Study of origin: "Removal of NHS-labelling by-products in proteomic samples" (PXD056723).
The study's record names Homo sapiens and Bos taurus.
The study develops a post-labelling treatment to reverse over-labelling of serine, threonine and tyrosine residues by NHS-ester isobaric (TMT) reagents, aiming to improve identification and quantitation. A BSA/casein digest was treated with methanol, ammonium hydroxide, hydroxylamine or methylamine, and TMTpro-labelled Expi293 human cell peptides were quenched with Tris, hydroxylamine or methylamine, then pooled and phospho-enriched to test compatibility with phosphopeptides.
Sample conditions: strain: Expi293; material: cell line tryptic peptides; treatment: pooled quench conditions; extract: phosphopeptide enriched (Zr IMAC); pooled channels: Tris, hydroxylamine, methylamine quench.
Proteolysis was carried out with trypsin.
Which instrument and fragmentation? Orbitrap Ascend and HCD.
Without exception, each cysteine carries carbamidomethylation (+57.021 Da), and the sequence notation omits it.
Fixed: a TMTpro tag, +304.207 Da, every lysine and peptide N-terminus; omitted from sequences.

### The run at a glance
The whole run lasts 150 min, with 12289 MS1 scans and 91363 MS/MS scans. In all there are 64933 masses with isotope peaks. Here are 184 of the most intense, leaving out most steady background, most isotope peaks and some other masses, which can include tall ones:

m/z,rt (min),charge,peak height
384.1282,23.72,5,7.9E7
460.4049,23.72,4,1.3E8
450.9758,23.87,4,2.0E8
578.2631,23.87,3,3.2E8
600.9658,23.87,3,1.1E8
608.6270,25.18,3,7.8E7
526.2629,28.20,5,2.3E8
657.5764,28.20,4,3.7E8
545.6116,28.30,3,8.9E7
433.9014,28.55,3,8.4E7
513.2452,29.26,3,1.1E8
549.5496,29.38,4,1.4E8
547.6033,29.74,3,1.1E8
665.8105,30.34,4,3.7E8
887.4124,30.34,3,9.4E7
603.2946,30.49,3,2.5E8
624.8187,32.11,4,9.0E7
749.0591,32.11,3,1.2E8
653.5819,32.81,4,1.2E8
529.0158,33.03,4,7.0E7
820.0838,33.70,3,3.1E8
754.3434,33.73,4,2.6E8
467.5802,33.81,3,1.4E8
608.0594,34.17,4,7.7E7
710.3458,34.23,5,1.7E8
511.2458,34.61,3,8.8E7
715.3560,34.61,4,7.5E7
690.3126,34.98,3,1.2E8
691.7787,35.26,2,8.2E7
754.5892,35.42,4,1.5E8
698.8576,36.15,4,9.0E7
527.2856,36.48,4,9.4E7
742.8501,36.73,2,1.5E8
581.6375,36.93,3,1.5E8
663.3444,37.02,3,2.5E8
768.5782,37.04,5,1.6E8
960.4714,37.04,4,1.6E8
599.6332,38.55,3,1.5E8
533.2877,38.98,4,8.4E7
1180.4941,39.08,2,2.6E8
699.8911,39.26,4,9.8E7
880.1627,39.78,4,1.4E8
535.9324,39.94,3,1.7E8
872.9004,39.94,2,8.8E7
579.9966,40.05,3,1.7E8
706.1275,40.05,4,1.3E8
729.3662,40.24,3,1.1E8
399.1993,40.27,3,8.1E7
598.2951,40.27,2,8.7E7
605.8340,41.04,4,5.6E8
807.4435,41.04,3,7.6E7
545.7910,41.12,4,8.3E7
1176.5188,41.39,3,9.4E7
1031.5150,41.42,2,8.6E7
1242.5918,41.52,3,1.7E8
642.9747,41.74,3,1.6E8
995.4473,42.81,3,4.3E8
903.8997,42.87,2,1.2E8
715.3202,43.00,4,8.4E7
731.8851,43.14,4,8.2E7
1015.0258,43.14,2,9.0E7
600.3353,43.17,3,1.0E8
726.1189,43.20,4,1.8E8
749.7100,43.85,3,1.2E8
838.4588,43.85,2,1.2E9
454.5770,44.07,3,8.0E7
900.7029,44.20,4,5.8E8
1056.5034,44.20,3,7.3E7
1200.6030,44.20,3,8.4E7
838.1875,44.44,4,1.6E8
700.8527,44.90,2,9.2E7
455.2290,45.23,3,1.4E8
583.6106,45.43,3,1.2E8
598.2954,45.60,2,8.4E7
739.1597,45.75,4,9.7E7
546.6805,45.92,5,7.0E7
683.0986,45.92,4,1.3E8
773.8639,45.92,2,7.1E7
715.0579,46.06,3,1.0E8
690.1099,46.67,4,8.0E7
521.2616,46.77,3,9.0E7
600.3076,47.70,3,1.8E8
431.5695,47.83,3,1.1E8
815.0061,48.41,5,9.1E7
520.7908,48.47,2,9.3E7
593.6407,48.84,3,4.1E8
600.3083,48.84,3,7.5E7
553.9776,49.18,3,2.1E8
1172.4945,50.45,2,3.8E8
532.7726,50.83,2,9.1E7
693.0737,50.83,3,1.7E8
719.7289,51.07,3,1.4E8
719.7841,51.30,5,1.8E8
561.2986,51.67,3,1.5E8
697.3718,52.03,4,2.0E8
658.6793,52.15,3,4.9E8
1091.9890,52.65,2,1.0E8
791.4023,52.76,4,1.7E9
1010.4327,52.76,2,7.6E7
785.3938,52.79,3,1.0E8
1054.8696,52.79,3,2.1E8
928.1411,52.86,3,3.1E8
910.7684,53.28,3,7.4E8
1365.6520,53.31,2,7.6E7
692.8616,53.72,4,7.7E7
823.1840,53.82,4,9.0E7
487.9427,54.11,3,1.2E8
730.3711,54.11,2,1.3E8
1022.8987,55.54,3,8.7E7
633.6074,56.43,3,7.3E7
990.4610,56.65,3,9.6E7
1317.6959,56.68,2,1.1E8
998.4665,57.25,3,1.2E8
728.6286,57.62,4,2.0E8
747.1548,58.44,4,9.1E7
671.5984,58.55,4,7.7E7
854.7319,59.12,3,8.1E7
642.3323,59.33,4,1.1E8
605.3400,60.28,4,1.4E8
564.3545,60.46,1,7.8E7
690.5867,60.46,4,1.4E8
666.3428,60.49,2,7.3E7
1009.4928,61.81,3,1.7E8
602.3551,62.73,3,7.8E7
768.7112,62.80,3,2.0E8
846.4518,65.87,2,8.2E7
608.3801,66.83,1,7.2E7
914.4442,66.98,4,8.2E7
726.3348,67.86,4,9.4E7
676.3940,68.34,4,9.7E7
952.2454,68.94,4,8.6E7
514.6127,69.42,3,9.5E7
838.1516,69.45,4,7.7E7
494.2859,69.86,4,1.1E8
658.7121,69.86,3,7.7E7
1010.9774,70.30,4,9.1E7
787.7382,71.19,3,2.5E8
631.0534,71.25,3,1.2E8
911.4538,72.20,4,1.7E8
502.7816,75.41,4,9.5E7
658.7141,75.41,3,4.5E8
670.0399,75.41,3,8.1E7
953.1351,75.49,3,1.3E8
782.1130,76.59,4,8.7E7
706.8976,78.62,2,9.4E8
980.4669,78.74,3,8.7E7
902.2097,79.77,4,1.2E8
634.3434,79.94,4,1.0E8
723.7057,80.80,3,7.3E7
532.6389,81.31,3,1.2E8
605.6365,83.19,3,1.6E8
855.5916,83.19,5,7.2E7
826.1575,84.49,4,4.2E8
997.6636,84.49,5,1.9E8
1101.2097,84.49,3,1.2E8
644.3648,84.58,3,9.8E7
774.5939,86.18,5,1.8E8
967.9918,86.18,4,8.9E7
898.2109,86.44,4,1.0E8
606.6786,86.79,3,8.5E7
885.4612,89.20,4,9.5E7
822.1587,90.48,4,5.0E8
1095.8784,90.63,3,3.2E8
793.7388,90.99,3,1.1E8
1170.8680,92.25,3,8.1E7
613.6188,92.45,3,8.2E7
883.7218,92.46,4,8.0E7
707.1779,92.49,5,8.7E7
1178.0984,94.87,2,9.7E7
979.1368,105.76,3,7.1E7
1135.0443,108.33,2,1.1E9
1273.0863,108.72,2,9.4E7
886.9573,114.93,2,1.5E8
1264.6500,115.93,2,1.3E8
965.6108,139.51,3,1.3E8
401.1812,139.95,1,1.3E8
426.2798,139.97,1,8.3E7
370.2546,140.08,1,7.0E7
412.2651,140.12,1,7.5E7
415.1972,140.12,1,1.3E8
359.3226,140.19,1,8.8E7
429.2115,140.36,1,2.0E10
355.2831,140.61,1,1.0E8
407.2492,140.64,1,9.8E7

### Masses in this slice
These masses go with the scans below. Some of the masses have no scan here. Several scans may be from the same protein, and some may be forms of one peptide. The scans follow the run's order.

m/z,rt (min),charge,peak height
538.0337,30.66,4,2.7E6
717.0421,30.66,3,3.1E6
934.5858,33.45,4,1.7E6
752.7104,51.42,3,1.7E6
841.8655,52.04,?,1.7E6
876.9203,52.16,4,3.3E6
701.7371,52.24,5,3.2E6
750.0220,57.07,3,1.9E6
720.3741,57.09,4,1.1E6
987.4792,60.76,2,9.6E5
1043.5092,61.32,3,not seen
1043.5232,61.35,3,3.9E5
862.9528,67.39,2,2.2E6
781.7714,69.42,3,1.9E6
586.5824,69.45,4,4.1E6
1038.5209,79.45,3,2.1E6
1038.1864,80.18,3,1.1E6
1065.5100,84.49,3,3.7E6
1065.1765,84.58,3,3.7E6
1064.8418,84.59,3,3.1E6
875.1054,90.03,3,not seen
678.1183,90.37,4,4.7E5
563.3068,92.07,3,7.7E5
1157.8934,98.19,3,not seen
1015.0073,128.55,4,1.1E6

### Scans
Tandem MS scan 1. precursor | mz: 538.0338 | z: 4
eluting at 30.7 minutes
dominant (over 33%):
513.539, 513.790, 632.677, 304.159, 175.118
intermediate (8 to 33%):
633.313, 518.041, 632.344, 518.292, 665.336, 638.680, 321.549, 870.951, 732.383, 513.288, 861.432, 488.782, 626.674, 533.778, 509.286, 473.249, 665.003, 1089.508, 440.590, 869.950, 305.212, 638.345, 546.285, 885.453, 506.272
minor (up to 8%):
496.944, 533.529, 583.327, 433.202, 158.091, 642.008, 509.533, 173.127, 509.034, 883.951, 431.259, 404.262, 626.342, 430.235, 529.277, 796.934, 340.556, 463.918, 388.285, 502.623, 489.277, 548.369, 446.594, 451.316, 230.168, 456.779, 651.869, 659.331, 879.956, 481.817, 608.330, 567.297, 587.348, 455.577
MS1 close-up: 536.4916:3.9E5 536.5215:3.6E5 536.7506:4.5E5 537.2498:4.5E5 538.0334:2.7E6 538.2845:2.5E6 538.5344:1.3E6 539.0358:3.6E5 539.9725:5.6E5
Matched peaks: 175.118 = y(1) +R, 304.159 = y(2) +E, 433.202 = y(3) +E, 546.285 = y(4) +I, 633.313 = y(5) +S, 732.383 = y(6) +V, 861.432 = y(7) +E, 1089.508 = y(10) +GGN, 430.235 = b(6)^3+, 473.249 = b(7)^3+ +E, 506.272 = b(8)^3+ +V, 158.091 = y(1)-NH3, 481.817 = b(3)-H3PO4^2+, 513.539 = p-H3PO4^4+, 533.529 = p-H2O^4+, 533.778 = p-NH3^4+, 305.212 = intact tag, 513.790 = p-H3PO4^4+ iso1
Possible peptides: {"RKS(+79.97)GGNEVSIEER": "99%"}

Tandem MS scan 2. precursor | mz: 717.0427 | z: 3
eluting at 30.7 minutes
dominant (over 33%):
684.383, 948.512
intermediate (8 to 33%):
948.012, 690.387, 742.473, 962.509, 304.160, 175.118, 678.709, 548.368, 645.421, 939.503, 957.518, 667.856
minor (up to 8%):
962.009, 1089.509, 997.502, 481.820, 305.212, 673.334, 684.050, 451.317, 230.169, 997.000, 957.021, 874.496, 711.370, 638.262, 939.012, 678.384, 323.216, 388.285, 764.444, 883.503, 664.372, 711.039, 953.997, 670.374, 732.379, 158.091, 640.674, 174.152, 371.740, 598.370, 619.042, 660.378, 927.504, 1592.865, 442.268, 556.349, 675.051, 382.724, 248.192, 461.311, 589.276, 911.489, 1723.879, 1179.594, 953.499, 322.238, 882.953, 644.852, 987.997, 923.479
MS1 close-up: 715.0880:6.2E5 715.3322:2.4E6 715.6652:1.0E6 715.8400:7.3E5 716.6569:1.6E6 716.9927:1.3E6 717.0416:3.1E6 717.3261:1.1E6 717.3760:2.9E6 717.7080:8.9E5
The same neutral mass as scan 1, in a different charge state and at about the same time. Recurring here: scan 1's y(1), y(2), y(6) and y(10).
Matched peaks: 175.118 = y(1) +R, 304.160 = y(2) +E, 732.379 = y(6), 1089.509 = y(10), 461.311 = b(1) +R, 644.852 = b(6)^2+, 923.479 = b(11)^2+, 987.997 = b(12)^2+ +E, 158.091 = y(1)-NH3, 481.820 = b(3)-H3PO4^2+, 660.378 = b(7)-H3PO4^2+, 874.496 = b(11)-H3PO4^2+, 939.012 = b(12)-H3PO4^2+, 684.383 = p-H3PO4^3+, 711.039 = p-H2O^3+, 711.370 = p-NH3^3+, 305.212 = intact tag
Possible peptides: {"RKS(+79.97)GGNEVSIEER": "99%"}

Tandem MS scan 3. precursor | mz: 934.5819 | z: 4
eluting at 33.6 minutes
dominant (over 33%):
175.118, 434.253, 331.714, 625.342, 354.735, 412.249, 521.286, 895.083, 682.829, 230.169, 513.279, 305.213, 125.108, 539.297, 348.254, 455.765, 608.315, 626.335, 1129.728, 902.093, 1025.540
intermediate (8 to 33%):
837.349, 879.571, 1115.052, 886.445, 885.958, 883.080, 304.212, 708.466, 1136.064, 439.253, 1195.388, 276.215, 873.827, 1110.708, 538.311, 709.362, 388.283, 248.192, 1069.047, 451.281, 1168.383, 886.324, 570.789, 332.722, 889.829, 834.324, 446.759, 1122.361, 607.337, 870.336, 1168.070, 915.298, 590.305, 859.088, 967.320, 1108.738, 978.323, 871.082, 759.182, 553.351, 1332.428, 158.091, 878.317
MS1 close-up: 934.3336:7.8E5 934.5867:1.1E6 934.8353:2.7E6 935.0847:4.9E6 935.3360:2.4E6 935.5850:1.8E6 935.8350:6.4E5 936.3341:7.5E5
Matched peaks: nothing assigned
Possible peptides: unassigned

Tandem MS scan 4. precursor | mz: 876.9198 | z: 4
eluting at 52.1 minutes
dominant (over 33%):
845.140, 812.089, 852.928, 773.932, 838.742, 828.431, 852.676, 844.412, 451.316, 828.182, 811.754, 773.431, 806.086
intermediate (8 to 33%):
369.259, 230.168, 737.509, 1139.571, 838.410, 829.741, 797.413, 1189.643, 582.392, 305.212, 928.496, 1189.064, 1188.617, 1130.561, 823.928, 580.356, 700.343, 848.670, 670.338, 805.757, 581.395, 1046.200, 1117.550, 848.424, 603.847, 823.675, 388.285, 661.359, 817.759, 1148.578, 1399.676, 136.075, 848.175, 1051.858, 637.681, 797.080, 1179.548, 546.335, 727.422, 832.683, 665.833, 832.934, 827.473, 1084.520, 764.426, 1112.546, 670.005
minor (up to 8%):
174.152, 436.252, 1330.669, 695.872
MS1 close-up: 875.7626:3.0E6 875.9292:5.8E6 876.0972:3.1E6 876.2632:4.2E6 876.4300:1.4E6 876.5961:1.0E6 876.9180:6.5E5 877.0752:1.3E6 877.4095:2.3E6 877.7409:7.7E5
Matched peaks: 451.316 = y(1) +K, 827.473 = y(5), 773.431 = y(11)^2+, 670.005 = y(15)^3+, 436.252 = b(1) +M, 764.426 = b(4) +ITN, 1330.669 = b(9), 665.833 = b(9)^2+, 1399.676 = b(10)-H3PO4, 700.343 = b(10)-H3PO4^2+, 305.212 = intact tag, 670.338 = y(15)^3+ iso1, 773.932 = y(11)^2+ iso1
Possible peptides: {"MITNSLNHDS(+79.97)PPST(+79.97)PPRRPDTSTSK": "60%", "MITNSLNHDS(+79.97)PPS(+79.97)TPPRRPDTSTSK": "25%"}

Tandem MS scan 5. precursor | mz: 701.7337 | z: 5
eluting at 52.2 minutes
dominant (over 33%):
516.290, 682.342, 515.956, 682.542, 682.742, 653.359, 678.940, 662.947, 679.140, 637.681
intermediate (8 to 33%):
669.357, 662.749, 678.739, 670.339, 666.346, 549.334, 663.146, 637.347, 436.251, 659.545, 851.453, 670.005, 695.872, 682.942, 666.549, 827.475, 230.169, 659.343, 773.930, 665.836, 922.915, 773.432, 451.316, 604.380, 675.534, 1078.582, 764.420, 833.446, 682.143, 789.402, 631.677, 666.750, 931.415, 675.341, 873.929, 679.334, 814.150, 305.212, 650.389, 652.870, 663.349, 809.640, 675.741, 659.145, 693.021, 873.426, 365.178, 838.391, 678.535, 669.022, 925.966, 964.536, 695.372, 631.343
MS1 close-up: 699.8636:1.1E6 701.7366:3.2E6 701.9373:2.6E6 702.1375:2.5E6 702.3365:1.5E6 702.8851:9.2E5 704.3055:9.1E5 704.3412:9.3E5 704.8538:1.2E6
Matched peaks: 451.316 = y(1) +K, 827.475 = y(5), 773.432 = y(11)^2+, 515.956 = y(11)^3+, 670.005 = y(15)^3+, 436.251 = b(1) +M, 549.334 = b(2) +I, 650.389 = b(3) +T, 764.420 = b(4) +N, 851.453 = b(5) +S, 964.536 = b(6) +L, 1078.582 = b(7) +N, 665.836 = b(9)^2+ +HD, 833.446 = b(5)-H2O, 931.415 = b(14)-H3PO4^2+, 682.143 = p-H3PO4^5+, 305.212 = intact tag, 516.290 = y(11)^3+ iso1, 670.339 = y(15)^3+ iso1, 773.930 = y(11)^2+ iso1
Possible peptides: {"MITNSLNHDS(+79.97)PPST(+79.97)PPRRPDTSTSK": "55%", "MITNSLNHDS(+79.97)PPS(+79.97)TPPRRPDTSTSK": "35%", "MITNSLNHDSPPS(+79.97)T(+79.97)PPRRPDTSTSK": "10%"}

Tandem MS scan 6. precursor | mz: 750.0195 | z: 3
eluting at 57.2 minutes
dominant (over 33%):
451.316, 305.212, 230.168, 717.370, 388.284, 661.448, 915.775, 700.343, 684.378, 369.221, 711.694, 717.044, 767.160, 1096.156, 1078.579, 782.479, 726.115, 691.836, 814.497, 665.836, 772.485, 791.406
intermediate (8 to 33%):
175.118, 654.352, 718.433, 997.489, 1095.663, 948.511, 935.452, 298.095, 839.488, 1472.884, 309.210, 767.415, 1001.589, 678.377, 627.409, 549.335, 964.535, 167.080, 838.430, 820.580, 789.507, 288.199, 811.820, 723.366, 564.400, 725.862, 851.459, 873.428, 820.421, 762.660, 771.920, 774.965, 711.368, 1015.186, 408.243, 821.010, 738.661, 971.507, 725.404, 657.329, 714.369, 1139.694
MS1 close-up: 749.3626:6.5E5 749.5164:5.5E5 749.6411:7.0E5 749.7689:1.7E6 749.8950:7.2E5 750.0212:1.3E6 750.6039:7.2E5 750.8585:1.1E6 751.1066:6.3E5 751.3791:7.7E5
Matched peaks: 175.118 = y(1) +R, 369.221 = y(3) +PP, 654.352 = y(6) +PST, 549.335 = b(2) +MI, 851.459 = b(5) +TNS, 964.535 = b(6) +L, 1078.579 = b(7) +N, 665.836 = b(9)^2+ +HD, 820.421 = y(8)-H3PO4, 935.452 = y(9)-H3PO4, 657.329 = b(9)-NH3^2+, 700.343 = b(10)-H3PO4^2+, 717.370 = p-H3PO4^3+, 305.212 = intact tag
Possible peptides: {"MITNSLNHDS(+79.97)PPSTPPR": "98%"}

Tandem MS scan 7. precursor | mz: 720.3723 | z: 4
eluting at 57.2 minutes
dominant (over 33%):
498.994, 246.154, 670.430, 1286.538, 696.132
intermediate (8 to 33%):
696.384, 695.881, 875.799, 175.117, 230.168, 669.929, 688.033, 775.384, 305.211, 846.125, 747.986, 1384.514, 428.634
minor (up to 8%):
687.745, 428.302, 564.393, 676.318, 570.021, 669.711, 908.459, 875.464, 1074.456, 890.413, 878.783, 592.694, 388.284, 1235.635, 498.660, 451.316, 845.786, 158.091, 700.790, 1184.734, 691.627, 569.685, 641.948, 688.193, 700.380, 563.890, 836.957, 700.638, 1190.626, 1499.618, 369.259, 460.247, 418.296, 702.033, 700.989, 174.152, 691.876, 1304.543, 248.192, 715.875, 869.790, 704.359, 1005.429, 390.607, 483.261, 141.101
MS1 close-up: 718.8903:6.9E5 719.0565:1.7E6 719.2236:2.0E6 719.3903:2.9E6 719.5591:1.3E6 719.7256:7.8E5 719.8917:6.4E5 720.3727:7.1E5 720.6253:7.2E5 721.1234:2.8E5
Matched peaks: 175.117 = y(1) +R, 246.154 = y(2) +A, 460.247 = y(4) +VD, 676.318 = y(6) +SE, 775.384 = y(7) +V, 890.413 = y(8) +D, 1005.429 = y(9) +D, 1384.514 = y(12) +PDS(+79.97), 369.259 = b(1)^2+ +K, 390.607 = b(2)^3+ +K, 641.948 = b(3)^2+ +I, 428.302 = b(3)^3+, 747.986 = b(5)^2+ +PD, 498.994 = b(5)^3+, 569.685 = b(7)^3+ +PD, 702.033 = b(10)^3+ +S(+79.97)DD, 158.091 = y(1)-NH3, 1074.456 = y(10)-H3PO4, 1286.538 = y(12)-H3PO4, 695.881 = p-H3PO4^4+, 715.875 = p-H2O^4+, 305.211 = intact tag, 428.634 = b(3)^3+ iso1, 570.021 = b(7)^3+ iso1, 696.132 = p-H3PO4^4+ iso1, 696.384 = p-H3PO4^4+ iso2
Possible peptides: {"KKIPDPDS(+79.97)DDVSEVDAR": "99%"}

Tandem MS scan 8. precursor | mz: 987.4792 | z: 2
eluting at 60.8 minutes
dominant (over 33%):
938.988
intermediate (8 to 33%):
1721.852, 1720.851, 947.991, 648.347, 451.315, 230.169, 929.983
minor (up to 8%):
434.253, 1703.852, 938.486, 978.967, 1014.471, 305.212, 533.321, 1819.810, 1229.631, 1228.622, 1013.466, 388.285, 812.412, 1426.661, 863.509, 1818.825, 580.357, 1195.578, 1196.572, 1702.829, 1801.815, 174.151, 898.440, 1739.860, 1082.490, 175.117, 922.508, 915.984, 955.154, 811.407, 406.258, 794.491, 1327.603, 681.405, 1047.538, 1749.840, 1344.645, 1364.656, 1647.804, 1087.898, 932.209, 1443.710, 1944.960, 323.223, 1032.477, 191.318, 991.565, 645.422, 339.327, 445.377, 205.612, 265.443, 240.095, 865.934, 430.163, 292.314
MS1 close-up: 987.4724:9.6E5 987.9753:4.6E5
Matched peaks: 451.315 = y(1) +K, 580.357 = y(2) +E, 681.405 = y(3) +T, 794.491 = y(4) +L, 434.253 = b(1) +E, 533.321 = b(2) +V, 648.347 = b(3) +D, 811.407 = b(4) +Y, 898.440 = b(5) +S, 1013.466 = b(6) +D, 863.509 = y(5)-H3PO4, 1228.622 = y(8)-H3PO4, 1082.490 = b(7)-H3PO4, 1195.578 = b(8)-H3PO4, 406.258 = a(1), 938.486 = p-H3PO4^2+, 978.967 = p-NH3^2+, 305.212 = intact tag, 1196.572 = b(8)-H3PO4 iso1, 1229.631 = y(8)-H3PO4 iso1
Possible peptides: {"EVDYSDS(+79.97)LTEK": "99%"}

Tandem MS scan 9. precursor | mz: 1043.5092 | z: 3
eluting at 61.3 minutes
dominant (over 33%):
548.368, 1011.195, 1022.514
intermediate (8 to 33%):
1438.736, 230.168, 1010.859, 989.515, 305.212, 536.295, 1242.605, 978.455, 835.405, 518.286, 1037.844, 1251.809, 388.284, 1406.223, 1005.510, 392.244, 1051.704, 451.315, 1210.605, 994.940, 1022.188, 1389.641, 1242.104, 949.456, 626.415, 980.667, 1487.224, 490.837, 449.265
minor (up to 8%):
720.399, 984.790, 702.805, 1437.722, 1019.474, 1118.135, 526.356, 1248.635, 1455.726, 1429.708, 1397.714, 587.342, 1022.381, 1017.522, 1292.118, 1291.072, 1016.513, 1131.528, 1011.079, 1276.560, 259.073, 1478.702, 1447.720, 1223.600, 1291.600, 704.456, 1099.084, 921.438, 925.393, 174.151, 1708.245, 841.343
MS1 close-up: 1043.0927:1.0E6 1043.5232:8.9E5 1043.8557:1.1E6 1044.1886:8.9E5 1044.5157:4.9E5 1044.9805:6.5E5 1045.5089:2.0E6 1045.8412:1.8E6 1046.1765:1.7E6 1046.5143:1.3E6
Matched peaks: 451.315 = y(1) +K, 548.368 = y(2) +P, 980.667 = y(3) +K, 490.837 = y(3)^2+, 1051.704 = y(4) +A, 526.356 = y(4)^2+, 1251.809 = y(6) +SL, 626.415 = y(6)^2+, 392.244 = b(1) +S, 449.265 = b(2) +G, 536.295 = b(3) +S, 835.405 = b(6) +PSD, 949.456 = b(7) +N, 518.286 = b(3)-H2O, 1242.104 = b(19)-H3PO4^2+, 1010.859 = p-H3PO4^3+, 1022.188 = p-CH4SO^3+, 1037.844 = p-NH3^3+, 704.456 = int SLAK, 305.212 = intact tag, 1022.514 = p-CH4SO^3+ iso1, 1242.605 = b(19)-H3PO4^2+ iso1
Possible peptides: {"SGSPSDNS(+79.97)GAEEM(+15.99)EVSLAKPK": "98%"}

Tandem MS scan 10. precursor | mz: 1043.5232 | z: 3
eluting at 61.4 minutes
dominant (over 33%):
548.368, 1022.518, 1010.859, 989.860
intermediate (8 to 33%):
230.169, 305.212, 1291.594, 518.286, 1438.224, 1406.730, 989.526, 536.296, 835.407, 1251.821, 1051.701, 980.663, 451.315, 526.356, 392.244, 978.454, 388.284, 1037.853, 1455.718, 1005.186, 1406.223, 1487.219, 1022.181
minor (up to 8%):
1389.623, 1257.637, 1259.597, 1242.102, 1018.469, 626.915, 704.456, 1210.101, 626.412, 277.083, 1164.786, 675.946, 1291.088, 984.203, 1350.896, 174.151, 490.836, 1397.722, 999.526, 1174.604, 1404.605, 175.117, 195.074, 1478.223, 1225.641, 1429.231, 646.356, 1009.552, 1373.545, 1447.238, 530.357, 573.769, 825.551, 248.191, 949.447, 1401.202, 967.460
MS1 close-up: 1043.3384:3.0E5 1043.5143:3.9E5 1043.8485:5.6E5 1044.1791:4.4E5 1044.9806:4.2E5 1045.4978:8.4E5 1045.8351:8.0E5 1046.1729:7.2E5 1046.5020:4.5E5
The same precursor as scan 9 and at about the same time. Shared peaks include that scan's y(1), y(2), y(3), y(3)^2+, y(4), y(4)^2+, y(6) and y(6)^2+.
Matched peaks: 451.315 = y(1) +K, 548.368 = y(2) +P, 980.663 = y(3) +K, 490.836 = y(3)^2+, 1051.701 = y(4) +A, 526.356 = y(4)^2+, 1164.786 = y(5) +L, 1251.821 = y(6) +S, 626.412 = y(6)^2+, 1350.896 = y(7) +V, 675.946 = y(7)^2+, 392.244 = b(1) +S, 536.296 = b(3) +GS, 835.407 = b(6) +PSD, 949.447 = b(7) +N, 1373.545 = b(11), 1291.088 = b(19)^2+, 530.357 = y(2)-H2O, 518.286 = b(3)-H2O, 1018.469 = b(8)-H3PO4, 1404.605 = b(12)-H3PO4, 1242.102 = b(19)-H3PO4^2+, 1010.859 = p-H3PO4^3+, 1022.181 = p-CH4SO^3+, 1037.853 = p-NH3^3+, 277.083 = int EM(+15.99), 704.456 = int SLAK, 305.212 = intact tag, 626.915 = y(6)^2+ iso1
Possible peptides: {"SGSPSDNS(+79.97)GAEEM(+15.99)EVSLAKPK": "99%"}

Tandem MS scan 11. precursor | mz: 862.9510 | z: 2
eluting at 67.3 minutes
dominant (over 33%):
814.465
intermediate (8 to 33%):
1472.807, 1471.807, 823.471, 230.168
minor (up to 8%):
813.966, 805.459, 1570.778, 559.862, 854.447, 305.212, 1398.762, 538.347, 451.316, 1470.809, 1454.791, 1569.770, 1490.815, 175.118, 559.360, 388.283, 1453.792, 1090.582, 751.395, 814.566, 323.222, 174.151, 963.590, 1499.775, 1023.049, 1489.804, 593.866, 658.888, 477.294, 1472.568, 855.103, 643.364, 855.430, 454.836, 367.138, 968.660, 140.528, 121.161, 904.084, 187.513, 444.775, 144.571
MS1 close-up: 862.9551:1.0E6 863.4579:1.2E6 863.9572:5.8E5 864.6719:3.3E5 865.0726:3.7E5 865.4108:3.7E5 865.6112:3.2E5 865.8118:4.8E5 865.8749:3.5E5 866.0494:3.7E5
Matched peaks: nothing assigned
Possible peptides: no confident match

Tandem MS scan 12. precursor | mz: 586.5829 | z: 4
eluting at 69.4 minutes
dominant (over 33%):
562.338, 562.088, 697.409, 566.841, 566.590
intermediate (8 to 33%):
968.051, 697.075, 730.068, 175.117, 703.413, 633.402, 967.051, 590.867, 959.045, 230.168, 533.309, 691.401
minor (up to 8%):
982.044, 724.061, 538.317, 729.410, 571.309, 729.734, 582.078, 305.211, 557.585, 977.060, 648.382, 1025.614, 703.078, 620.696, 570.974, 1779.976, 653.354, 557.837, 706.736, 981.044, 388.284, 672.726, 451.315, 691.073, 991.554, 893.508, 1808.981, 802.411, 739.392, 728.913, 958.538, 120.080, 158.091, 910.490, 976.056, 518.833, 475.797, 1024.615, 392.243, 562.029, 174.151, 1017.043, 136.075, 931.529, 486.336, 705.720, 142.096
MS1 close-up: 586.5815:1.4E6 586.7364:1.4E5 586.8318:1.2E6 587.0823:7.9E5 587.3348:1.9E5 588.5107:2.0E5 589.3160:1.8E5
Matched peaks: 175.117 = y(1) +R, 486.336 = y(4) +VIV, 633.402 = y(5) +F, 590.867 = y(7)^2+ +KD, 648.382 = y(8)^2+ +D, 392.243 = b(1) +S, 570.974 = b(7)^3+, 158.091 = y(1)-NH3, 475.797 = b(4)-H3PO4^2+, 533.309 = b(5)-H3PO4^2+, 562.088 = p-H3PO4^4+, 582.078 = p-H2O^4+, 120.080 = imm(F), 305.211 = intact tag, 562.338 = p-H3PO4^4+ iso1, 571.309 = b(7)^3+ iso1
Possible peptides: {"SKGS(+79.97)DKDFVIVR": "90%", "S(+79.97)KGSDKDFVIVR": "5%"}

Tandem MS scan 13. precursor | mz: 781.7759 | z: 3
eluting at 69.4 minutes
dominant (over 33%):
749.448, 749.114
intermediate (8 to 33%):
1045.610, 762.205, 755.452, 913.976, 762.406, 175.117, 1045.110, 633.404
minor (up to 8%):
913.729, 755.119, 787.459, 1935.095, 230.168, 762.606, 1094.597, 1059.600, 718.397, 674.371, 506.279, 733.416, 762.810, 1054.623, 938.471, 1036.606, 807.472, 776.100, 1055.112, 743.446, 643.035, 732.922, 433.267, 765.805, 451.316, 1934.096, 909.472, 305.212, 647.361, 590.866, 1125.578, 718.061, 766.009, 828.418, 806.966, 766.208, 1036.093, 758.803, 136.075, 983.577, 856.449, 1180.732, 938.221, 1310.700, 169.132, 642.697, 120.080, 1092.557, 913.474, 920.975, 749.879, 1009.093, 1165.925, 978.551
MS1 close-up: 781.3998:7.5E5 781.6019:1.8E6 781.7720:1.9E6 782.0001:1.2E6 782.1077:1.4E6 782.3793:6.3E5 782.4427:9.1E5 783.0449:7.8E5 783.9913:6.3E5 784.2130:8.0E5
Matched peaks: 175.117 = y(1) +R, 633.404 = y(5), 1180.732 = y(7) +KD, 590.866 = y(7)^2+, 1934.096 = y(11)-H2O, 1935.095 = y(11)-NH3, 806.966 = b(7)-H3PO4^2+, 920.975 = b(8)-NH3^2+, 749.114 = p-H3PO4^3+, 776.100 = p-NH3^3+, 120.080 = imm(F), 749.448 = p-H3PO4^3+ iso1, 807.472 = b(7)-H3PO4^2+ iso1
Possible peptides: {"SKGS(+79.97)DKDFVIVR": "45%", "S(+79.97)KGSDKDFVIVR": "45%"}

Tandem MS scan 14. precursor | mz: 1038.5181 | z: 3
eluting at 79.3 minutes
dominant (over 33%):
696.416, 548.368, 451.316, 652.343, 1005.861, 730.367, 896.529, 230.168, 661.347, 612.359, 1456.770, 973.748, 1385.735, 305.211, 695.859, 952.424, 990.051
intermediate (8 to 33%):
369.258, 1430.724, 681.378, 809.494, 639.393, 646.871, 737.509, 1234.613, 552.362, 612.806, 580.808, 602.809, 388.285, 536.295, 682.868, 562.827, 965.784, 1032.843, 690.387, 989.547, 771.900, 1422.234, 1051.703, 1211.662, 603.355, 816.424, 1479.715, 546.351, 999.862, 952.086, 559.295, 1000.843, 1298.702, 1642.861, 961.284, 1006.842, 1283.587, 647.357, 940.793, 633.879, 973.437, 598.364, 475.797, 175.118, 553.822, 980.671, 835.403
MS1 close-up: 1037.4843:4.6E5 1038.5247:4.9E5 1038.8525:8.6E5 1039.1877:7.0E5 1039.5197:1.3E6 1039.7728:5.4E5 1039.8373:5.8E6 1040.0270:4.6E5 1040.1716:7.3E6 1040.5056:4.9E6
Matched peaks: 451.316 = y(1) +K, 548.368 = y(2) +P, 980.671 = y(3) +K, 1051.703 = y(4) +A, 536.295 = b(3) +SGS, 835.403 = b(6) +PSD, 990.051 = y(13)-H3PO4^2+, 305.211 = intact tag
Possible peptides: {"SGSPSDNSGAEEMEVS(+79.97)LAKPK selected as M+1": "35%", "SGSPSDNS(+79.97)GAEEMEVSLAKPK selected as M+1": "35%", "SGSPSDN(+0.98)S(+79.97)GAEEMEVSLAKPK": "15%", "SGSPS(+79.97)DNSGAEEMEVSLAKPK selected as M+1": "5%"}

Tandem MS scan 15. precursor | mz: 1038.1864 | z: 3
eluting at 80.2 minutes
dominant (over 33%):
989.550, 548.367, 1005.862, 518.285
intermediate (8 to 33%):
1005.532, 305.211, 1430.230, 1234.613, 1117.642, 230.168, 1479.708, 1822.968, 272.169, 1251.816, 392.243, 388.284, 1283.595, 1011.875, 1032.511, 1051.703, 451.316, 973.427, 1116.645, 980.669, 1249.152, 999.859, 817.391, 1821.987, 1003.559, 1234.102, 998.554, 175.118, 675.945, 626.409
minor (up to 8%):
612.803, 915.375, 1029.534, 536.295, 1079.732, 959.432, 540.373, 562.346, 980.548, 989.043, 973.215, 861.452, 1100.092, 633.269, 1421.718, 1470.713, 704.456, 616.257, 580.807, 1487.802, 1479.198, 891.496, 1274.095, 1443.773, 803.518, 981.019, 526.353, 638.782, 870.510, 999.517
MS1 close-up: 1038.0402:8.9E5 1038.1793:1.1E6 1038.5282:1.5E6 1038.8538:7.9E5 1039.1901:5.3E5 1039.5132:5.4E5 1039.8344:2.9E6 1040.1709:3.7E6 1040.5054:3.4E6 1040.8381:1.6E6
Relative to scan 9, the neutral mass is about 15.97 Da lighter. Recurring here: that scan's b(1), y(1), y(2), y(3), y(4), y(4)^2+, y(6) and y(6)^2+.
Matched peaks: 451.316 = y(1) +K, 548.367 = y(2) +P, 980.669 = y(3) +K, 1051.703 = y(4) +A, 526.353 = y(4)^2+, 1251.816 = y(6) +SL, 626.409 = y(6)^2+, 675.945 = y(7)^2+ +V, 870.510 = y(10)^2+ +EME, 1249.152 = y(18)^2+, 392.243 = b(1) +S, 616.257 = b(3) +GS(+79.97), 915.375 = b(6) +PSD, 518.285 = b(3)-H3PO4, 817.391 = b(6)-H3PO4, 1234.102 = b(19)-H3PO4^2+, 1274.095 = b(19)-H2O^2+, 1005.532 = p-H3PO4^3+, 1032.511 = p-NH3^3+, 704.456 = int SLAK, 305.211 = intact tag, 1005.862 = p-H3PO4^3+ iso1, 1234.613 = b(19)-H3PO4^2+ iso1
Possible peptides: {"SGS(+79.97)PSDNSGAEEMEVSLAKPK": "95%"}

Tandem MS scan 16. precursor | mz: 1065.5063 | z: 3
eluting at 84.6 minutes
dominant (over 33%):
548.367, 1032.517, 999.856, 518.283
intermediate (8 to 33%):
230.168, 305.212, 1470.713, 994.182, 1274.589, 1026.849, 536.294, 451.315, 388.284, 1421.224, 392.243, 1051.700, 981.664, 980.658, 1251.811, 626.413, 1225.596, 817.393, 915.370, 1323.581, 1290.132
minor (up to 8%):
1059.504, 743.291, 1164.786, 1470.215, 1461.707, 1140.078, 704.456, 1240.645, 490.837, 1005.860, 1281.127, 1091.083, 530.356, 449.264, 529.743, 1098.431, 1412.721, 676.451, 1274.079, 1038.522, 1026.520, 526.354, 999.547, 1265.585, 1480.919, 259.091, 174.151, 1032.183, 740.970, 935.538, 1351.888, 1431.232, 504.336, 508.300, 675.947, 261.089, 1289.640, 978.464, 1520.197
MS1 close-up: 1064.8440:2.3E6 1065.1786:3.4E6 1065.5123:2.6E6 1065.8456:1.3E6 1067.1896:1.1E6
Matched peaks: 451.315 = y(1) +K, 548.367 = y(2) +P, 980.658 = y(3) +K, 490.837 = y(3)^2+, 1051.700 = y(4) +A, 526.354 = y(4)^2+, 1164.786 = y(5) +L, 1251.811 = y(6) +S, 626.413 = y(6)^2+, 675.947 = y(7)^2+ +V, 392.243 = b(1) +S, 449.264 = b(2) +G, 536.294 = b(3) +S, 915.370 = b(6) +PS(+79.97)D, 530.356 = y(2)-H2O, 518.283 = b(3)-H2O, 817.393 = b(6)-H3PO4, 1098.431 = b(8)-H3PO4, 1274.079 = b(19)-H3PO4^2+, 508.300 = a(3), 1032.183 = p-H3PO4^3+, 259.091 = int EE, 261.089 = int EM, 704.456 = int SLAK, 305.212 = intact tag, 676.451 = y(7)^2+ iso1, 981.664 = y(3) iso1, 1032.517 = p-H3PO4^3+ iso1, 1274.589 = b(19)-H3PO4^2+ iso1
Possible peptides: {"SGSPS(+79.97)DNS(+79.97)GAEEMEVSLAKPK selected as M+2": "65%", "SGS(+79.97)PSDNS(+79.97)GAEEMEVSLAKPK selected as M+2": "25%", "SGSPS(+79.97)DN(+0.98)S(+79.97)GAEEMEVSLAKPK selected as M+1": "5%"}

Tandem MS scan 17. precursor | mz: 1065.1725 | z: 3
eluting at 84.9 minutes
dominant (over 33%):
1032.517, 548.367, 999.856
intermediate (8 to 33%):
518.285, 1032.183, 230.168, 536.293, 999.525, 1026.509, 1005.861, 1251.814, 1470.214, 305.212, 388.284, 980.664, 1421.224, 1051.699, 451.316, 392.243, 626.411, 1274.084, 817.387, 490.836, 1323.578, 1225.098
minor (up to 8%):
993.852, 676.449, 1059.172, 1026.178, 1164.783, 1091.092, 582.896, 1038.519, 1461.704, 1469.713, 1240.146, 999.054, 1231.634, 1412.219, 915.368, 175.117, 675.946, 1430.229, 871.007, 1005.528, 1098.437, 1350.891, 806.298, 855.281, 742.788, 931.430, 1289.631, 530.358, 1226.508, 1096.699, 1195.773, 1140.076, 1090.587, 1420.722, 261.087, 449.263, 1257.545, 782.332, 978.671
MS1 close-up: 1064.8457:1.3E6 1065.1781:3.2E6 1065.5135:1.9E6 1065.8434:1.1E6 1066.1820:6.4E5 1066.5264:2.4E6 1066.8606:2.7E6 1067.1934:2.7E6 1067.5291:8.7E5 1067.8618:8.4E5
Matched peaks: 451.316 = y(1) +K, 548.367 = y(2) +P, 980.664 = y(3) +K, 490.836 = y(3)^2+, 1051.699 = y(4) +A, 1164.783 = y(5) +L, 582.896 = y(5)^2+, 1251.814 = y(6) +S, 626.411 = y(6)^2+, 1350.891 = y(7) +V, 675.946 = y(7)^2+, 999.054 = y(13)^2+, 392.243 = b(1) +S, 449.263 = b(2) +G, 915.368 = b(6), 530.358 = y(2)-H2O, 1090.587 = y(15)-H3PO4^2+, 1240.146 = y(18)-H3PO4^2+, 518.285 = b(3)-H3PO4, 782.332 = b(5)-H2O, 817.387 = b(6)-H3PO4, 931.430 = b(7)-H3PO4, 1098.437 = b(8)-H3PO4, 1274.084 = b(19)-H3PO4^2+, 1032.183 = p-H3PO4^3+, 1059.172 = p-NH3^3+, 261.087 = int EM, 305.212 = intact tag, 676.449 = y(7)^2+ iso1, 1032.517 = p-H3PO4^3+ iso1, 1091.092 = y(15)-H3PO4^2+ iso1
Possible peptides: {"SGS(+79.97)PSDNS(+79.97)GAEEMEVSLAKPK selected as M+1": "75%", "SGSPS(+79.97)DNS(+79.97)GAEEMEVSLAKPK selected as M+1": "20%"}

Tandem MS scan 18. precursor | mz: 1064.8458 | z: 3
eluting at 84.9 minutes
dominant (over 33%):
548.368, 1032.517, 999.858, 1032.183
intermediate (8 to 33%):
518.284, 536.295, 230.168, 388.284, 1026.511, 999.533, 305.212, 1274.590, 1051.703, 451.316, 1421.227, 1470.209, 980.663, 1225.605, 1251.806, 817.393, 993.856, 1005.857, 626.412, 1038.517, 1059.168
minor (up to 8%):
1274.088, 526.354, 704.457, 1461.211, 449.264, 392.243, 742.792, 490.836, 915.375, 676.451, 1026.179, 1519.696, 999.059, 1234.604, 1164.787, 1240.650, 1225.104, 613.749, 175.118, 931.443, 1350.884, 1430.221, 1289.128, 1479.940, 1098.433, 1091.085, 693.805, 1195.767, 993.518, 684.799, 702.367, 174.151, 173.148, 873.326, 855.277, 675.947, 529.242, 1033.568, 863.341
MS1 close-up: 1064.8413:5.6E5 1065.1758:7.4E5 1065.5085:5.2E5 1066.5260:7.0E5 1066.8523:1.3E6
Against scan 15, this peptide measures about 79.98 Da heavier. The peaks in common include scan 15's y(1), y(2), y(3), y(4), y(4)^2+, y(6), y(6)^2+ and y(7)^2+.
Matched peaks: 451.316 = y(1) +K, 548.368 = y(2) +P, 980.663 = y(3) +K, 490.836 = y(3)^2+, 1051.703 = y(4) +A, 526.354 = y(4)^2+, 1164.787 = y(5) +L, 1251.806 = y(6) +S, 626.412 = y(6)^2+, 1350.884 = y(7) +V, 675.947 = y(7)^2+, 999.059 = y(13)^2+, 392.243 = b(1) +S, 449.264 = b(2) +G, 536.295 = b(3) +S, 915.375 = b(6) +PS(+79.97)D, 1033.568 = y(14)-H3PO4^2+, 518.284 = b(3)-H2O, 702.367 = b(5)-H3PO4, 817.393 = b(6)-H3PO4, 931.443 = b(7)-H3PO4, 1098.433 = b(8)-H3PO4, 1274.088 = b(19)-H3PO4^2+, 1032.183 = p-H3PO4^3+, 1059.168 = p-NH3^3+, 704.457 = int SLAK, 305.212 = intact tag, 1032.517 = p-H3PO4^3+ iso1, 1274.590 = b(19)-H3PO4^2+ iso1
Possible peptides: {"SGSPS(+79.97)DNS(+79.97)GAEEMEVSLAKPK": "60%", "SGS(+79.97)PSDNS(+79.97)GAEEMEVSLAKPK": "40%"}

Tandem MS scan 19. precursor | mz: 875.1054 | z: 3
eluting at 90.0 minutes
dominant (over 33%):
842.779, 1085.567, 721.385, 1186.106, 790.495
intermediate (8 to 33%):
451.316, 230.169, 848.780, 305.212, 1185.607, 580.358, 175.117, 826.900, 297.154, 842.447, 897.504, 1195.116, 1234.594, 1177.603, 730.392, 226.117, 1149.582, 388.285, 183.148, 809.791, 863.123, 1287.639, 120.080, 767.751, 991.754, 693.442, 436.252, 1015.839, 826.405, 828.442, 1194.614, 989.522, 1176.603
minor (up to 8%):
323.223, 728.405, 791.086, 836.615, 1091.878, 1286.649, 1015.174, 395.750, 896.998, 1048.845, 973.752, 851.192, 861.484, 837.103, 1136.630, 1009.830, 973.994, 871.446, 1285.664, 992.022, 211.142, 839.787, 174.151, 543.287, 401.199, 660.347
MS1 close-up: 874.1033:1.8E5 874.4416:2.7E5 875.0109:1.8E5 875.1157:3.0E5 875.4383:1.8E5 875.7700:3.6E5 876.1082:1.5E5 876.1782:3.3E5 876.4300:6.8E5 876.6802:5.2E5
Matched peaks: nothing assigned
Possible peptides: no confident match

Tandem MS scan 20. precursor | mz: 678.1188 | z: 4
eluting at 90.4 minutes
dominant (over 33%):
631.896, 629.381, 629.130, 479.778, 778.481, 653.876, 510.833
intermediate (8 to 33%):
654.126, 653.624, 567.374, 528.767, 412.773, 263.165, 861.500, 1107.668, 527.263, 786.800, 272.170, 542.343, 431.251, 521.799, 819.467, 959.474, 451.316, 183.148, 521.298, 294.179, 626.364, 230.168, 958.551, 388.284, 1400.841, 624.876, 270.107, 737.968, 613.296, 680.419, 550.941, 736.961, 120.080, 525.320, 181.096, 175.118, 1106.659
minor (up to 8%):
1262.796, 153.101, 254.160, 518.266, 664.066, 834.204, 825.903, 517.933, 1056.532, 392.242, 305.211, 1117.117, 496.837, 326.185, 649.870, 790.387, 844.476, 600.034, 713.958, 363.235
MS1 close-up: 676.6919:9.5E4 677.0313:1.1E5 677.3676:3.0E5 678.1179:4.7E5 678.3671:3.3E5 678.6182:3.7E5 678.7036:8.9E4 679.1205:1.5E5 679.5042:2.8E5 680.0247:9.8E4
Matched peaks: 175.118 = y(1) +R, 272.170 = y(2) +P, 525.320 = y(4) +PR, 263.165 = y(4)^2+, 959.474 = y(8), 1056.532 = y(9) +P, 528.767 = y(9)^2+, 392.242 = b(1) +S, 412.773 = b(2)^2+ +K, 510.833 = b(4)^2+ +PV, 567.374 = b(5)^2+ +L, 1262.796 = b(6) +E, 631.896 = b(6)^2+, 680.419 = b(7)^2+ +P, 736.961 = b(8)^2+ +L, 254.160 = y(2)-H2O, 326.185 = y(6)-H3PO4^2+, 861.500 = y(8)-H3PO4, 431.251 = y(8)-H3PO4^2+, 958.551 = y(9)-H3PO4, 479.778 = y(9)-H3PO4^2+, 778.481 = b(9)-H3PO4^2+, 653.624 = p-H3PO4^4+, 305.211 = intact tag, 653.876 = p-H3PO4^4+ iso1, 654.126 = p-H3PO4^4+ iso2
Possible peptides: {"SKPVLEPLT(+79.97)PPLGS(+79.97)PRPR": "99%"}

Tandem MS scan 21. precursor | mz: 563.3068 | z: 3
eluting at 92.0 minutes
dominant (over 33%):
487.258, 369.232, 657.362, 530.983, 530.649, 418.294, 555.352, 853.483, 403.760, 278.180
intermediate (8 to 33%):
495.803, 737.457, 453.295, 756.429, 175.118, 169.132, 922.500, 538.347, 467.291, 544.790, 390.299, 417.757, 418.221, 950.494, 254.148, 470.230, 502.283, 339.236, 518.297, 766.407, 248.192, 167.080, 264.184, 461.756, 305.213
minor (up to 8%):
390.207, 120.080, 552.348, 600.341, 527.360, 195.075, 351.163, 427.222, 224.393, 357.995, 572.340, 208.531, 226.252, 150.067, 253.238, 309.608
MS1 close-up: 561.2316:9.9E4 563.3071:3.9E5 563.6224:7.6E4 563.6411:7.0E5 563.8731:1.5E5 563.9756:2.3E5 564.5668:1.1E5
Matched peaks: 175.118 = y(1) +R, 390.207 = y(4) +GSA, 487.258 = y(5) +P, 600.341 = y(6) +I, 657.362 = y(7) +G, 756.429 = y(8) +V, 853.483 = y(9) +P, 418.294 = b(1) +L, 555.352 = b(2) +H, 278.180 = b(2)^2+, 418.221 = b(4)^2+ +LS(+79.97), 544.790 = b(7)^2+ +PVG, 470.230 = y(5)-NH3, 922.500 = y(10)-H3PO4, 461.756 = y(10)-H3PO4^2+, 518.297 = y(11)-H3PO4^2+, 737.457 = b(4)-H3PO4, 369.232 = b(4)-H3PO4^2+, 417.757 = b(5)-H3PO4^2+, 467.291 = b(6)-H3PO4^2+, 495.803 = b(7)-H3PO4^2+, 552.348 = b(8)-H3PO4^2+, 390.299 = a(1), 527.360 = a(2), 530.649 = p-H3PO4^3+, 254.148 = int PVG, 305.213 = intact tag, 530.983 = p-H3PO4^3+ iso1
Possible peptides: {"LHLS(+79.97)PVGIPGSAR": "99%"}

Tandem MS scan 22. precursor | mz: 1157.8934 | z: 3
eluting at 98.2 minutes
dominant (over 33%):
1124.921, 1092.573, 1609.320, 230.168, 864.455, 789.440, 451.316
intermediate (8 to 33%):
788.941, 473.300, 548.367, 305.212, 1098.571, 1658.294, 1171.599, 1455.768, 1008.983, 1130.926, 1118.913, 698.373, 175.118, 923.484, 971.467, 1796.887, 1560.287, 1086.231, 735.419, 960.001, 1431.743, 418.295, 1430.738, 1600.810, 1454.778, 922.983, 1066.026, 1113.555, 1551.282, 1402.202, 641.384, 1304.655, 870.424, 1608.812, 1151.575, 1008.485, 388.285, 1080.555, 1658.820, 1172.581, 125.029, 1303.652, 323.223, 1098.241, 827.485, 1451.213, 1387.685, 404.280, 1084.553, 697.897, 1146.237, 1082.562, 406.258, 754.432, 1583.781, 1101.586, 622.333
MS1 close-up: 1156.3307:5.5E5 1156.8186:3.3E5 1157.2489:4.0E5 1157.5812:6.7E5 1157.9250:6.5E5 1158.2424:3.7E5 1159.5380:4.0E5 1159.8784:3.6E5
Matched peaks: nothing assigned
Possible peptides: not identified

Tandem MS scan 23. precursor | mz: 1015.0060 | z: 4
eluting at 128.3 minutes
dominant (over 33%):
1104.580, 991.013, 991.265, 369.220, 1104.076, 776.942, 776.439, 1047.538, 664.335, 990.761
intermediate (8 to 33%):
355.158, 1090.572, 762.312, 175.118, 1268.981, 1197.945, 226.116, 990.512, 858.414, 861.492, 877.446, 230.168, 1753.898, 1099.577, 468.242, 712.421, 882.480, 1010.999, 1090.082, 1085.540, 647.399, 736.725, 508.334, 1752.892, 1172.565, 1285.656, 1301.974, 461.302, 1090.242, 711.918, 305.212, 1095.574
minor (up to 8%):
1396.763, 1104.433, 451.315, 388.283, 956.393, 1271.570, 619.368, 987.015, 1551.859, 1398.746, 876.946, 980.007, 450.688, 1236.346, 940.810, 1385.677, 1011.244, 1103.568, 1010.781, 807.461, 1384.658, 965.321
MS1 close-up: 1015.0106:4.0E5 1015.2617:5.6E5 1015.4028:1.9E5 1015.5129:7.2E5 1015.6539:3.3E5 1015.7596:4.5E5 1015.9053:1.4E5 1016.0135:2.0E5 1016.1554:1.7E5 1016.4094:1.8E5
Matched peaks: 175.118 = y(1) +R, 369.220 = y(3) +PP, 762.312 = y(6) +PES(+79.97), 956.393 = y(8) +GH, 461.302 = b(2) +GV, 619.368 = b(4) +SA, 861.492 = b(6) +LE, 647.399 = b(7)^2+ +K, 711.918 = b(8)^2+ +E, 1551.859 = b(9) +E, 776.439 = b(9)^2+, 882.480 = b(11)^2+ +PD, 990.512 = b(13)^2+ +SE, 1047.538 = b(14)^2+ +N, 1104.076 = b(15)^2+ +I, 664.335 = y(6)-H3PO4, 858.414 = y(8)-H3PO4, 1085.540 = y(10)-H3PO4, 1172.565 = y(11)-H3PO4, 1285.656 = y(12)-H3PO4, 1398.746 = y(13)-H3PO4, 1752.892 = y(16)-H3PO4, 876.946 = y(16)-H3PO4^2+, 1095.574 = b(15)-NH3^2+, 355.158 = int PQE, 468.242 = int IPQE, 305.212 = intact tag, 712.421 = b(8)^2+ iso1, 776.942 = b(9)^2+ iso1, 1104.580 = b(15)^2+ iso1, 1753.898 = y(16)-H3PO4 iso1
Possible peptides: {"GVSALEKEEPDSENIPQELLSNLGHPES(+79.97)PPR": "99%"}

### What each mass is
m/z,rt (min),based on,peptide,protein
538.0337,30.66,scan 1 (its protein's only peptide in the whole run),RKS(+79.97)GGNEVSIEER,WDR43 (rests on one peptide)
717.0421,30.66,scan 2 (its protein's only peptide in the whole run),RKS(+79.97)GGNEVSIEER,WDR43 (rests on one peptide)
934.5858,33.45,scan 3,no label,-
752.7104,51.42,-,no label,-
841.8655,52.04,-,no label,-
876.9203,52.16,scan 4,MITNSLNHDS(+79.97)PPST(+79.97)PPRRPDTSTSK (site uncertain),C19orf47
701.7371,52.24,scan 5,MITNSLNHDS(+79.97)PPST(+79.97)PPRRPDTSTSK (site uncertain),C19orf47
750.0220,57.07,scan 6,MITNSLNHDS(+79.97)PPSTPPR,C19orf47
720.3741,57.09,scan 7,KKIPDPDS(+79.97)DDVSEVDAR,SMARCA4
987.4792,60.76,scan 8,EVDYSDS(+79.97)LTEK,SMARCA4
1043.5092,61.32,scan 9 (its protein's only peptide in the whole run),SGSPSDNS(+79.97)GAEEM(+15.99)EVSLAKPK,AKT1 (rests on one peptide)
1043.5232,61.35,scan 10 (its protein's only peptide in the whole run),SGSPSDNS(+79.97)GAEEM(+15.99)EVSLAKPK,AKT1 (rests on one peptide)
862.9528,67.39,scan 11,no label,-
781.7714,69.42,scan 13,SKGS(+79.97)DKDFVIVR (site uncertain),SKP2
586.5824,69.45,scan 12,SKGS(+79.97)DKDFVIVR (site uncertain),SKP2
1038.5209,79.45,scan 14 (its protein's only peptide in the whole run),SGSPSDNSGAEEMEVS(+79.97)LAKPK selected as M+1 (modification uncertain),AKT1 (rests on one peptide)
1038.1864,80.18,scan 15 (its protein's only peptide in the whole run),SGS(+79.97)PSDNSGAEEMEVSLAKPK,AKT1 (rests on one peptide)
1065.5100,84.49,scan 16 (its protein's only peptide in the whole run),SGSPS(+79.97)DNS(+79.97)GAEEMEVSLAKPK selected as M+2 (modification uncertain),AKT1 (rests on one peptide)
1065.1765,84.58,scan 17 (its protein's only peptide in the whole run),SGS(+79.97)PSDNS(+79.97)GAEEMEVSLAKPK selected as M+1 (site uncertain),AKT1 (rests on one peptide)
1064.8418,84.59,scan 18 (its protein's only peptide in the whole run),SGSPS(+79.97)DNS(+79.97)GAEEMEVSLAKPK (site uncertain),AKT1 (rests on one peptide)
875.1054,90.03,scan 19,no label,-
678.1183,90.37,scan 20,SKPVLEPLT(+79.97)PPLGS(+79.97)PRPR,PLEKHG2
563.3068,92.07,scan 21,LHLS(+79.97)PVGIPGSAR,PLEKHG2
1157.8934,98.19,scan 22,no label,-
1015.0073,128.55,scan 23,GVSALEKEEPDSENIPQELLSNLGHPES(+79.97)PPR,SKP2

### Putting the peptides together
- Scans 4, 5 and 6: 2 peptides of Uncharacterized protein C19orf47 (C19orf47, Q8N9M1). These scans cover residues 142-166 of its 422 residues.
- Scans 7 and 8: 2 peptides of SWI/SNF-related matrix-associated actin-dependent regulator of chromatin subfamily A member 4 (SMARCA4, P51532). These scans cover residues 688-704 and 1376-1386 of its 1647 residues.
- Scans 12, 13 and 23: 2 peptides of S-phase kinase-associated protein 2 (SKP2, Q13309). These scans cover residues 37-67 and 72-83 of its 424 residues.
- Scans 20 and 21: 2 peptides of Pleckstrin homology domain-containing family G member 2 (PLEKHG2, Q9H7P9). These scans cover residues 87-99 and 437-454 of its 1386 residues.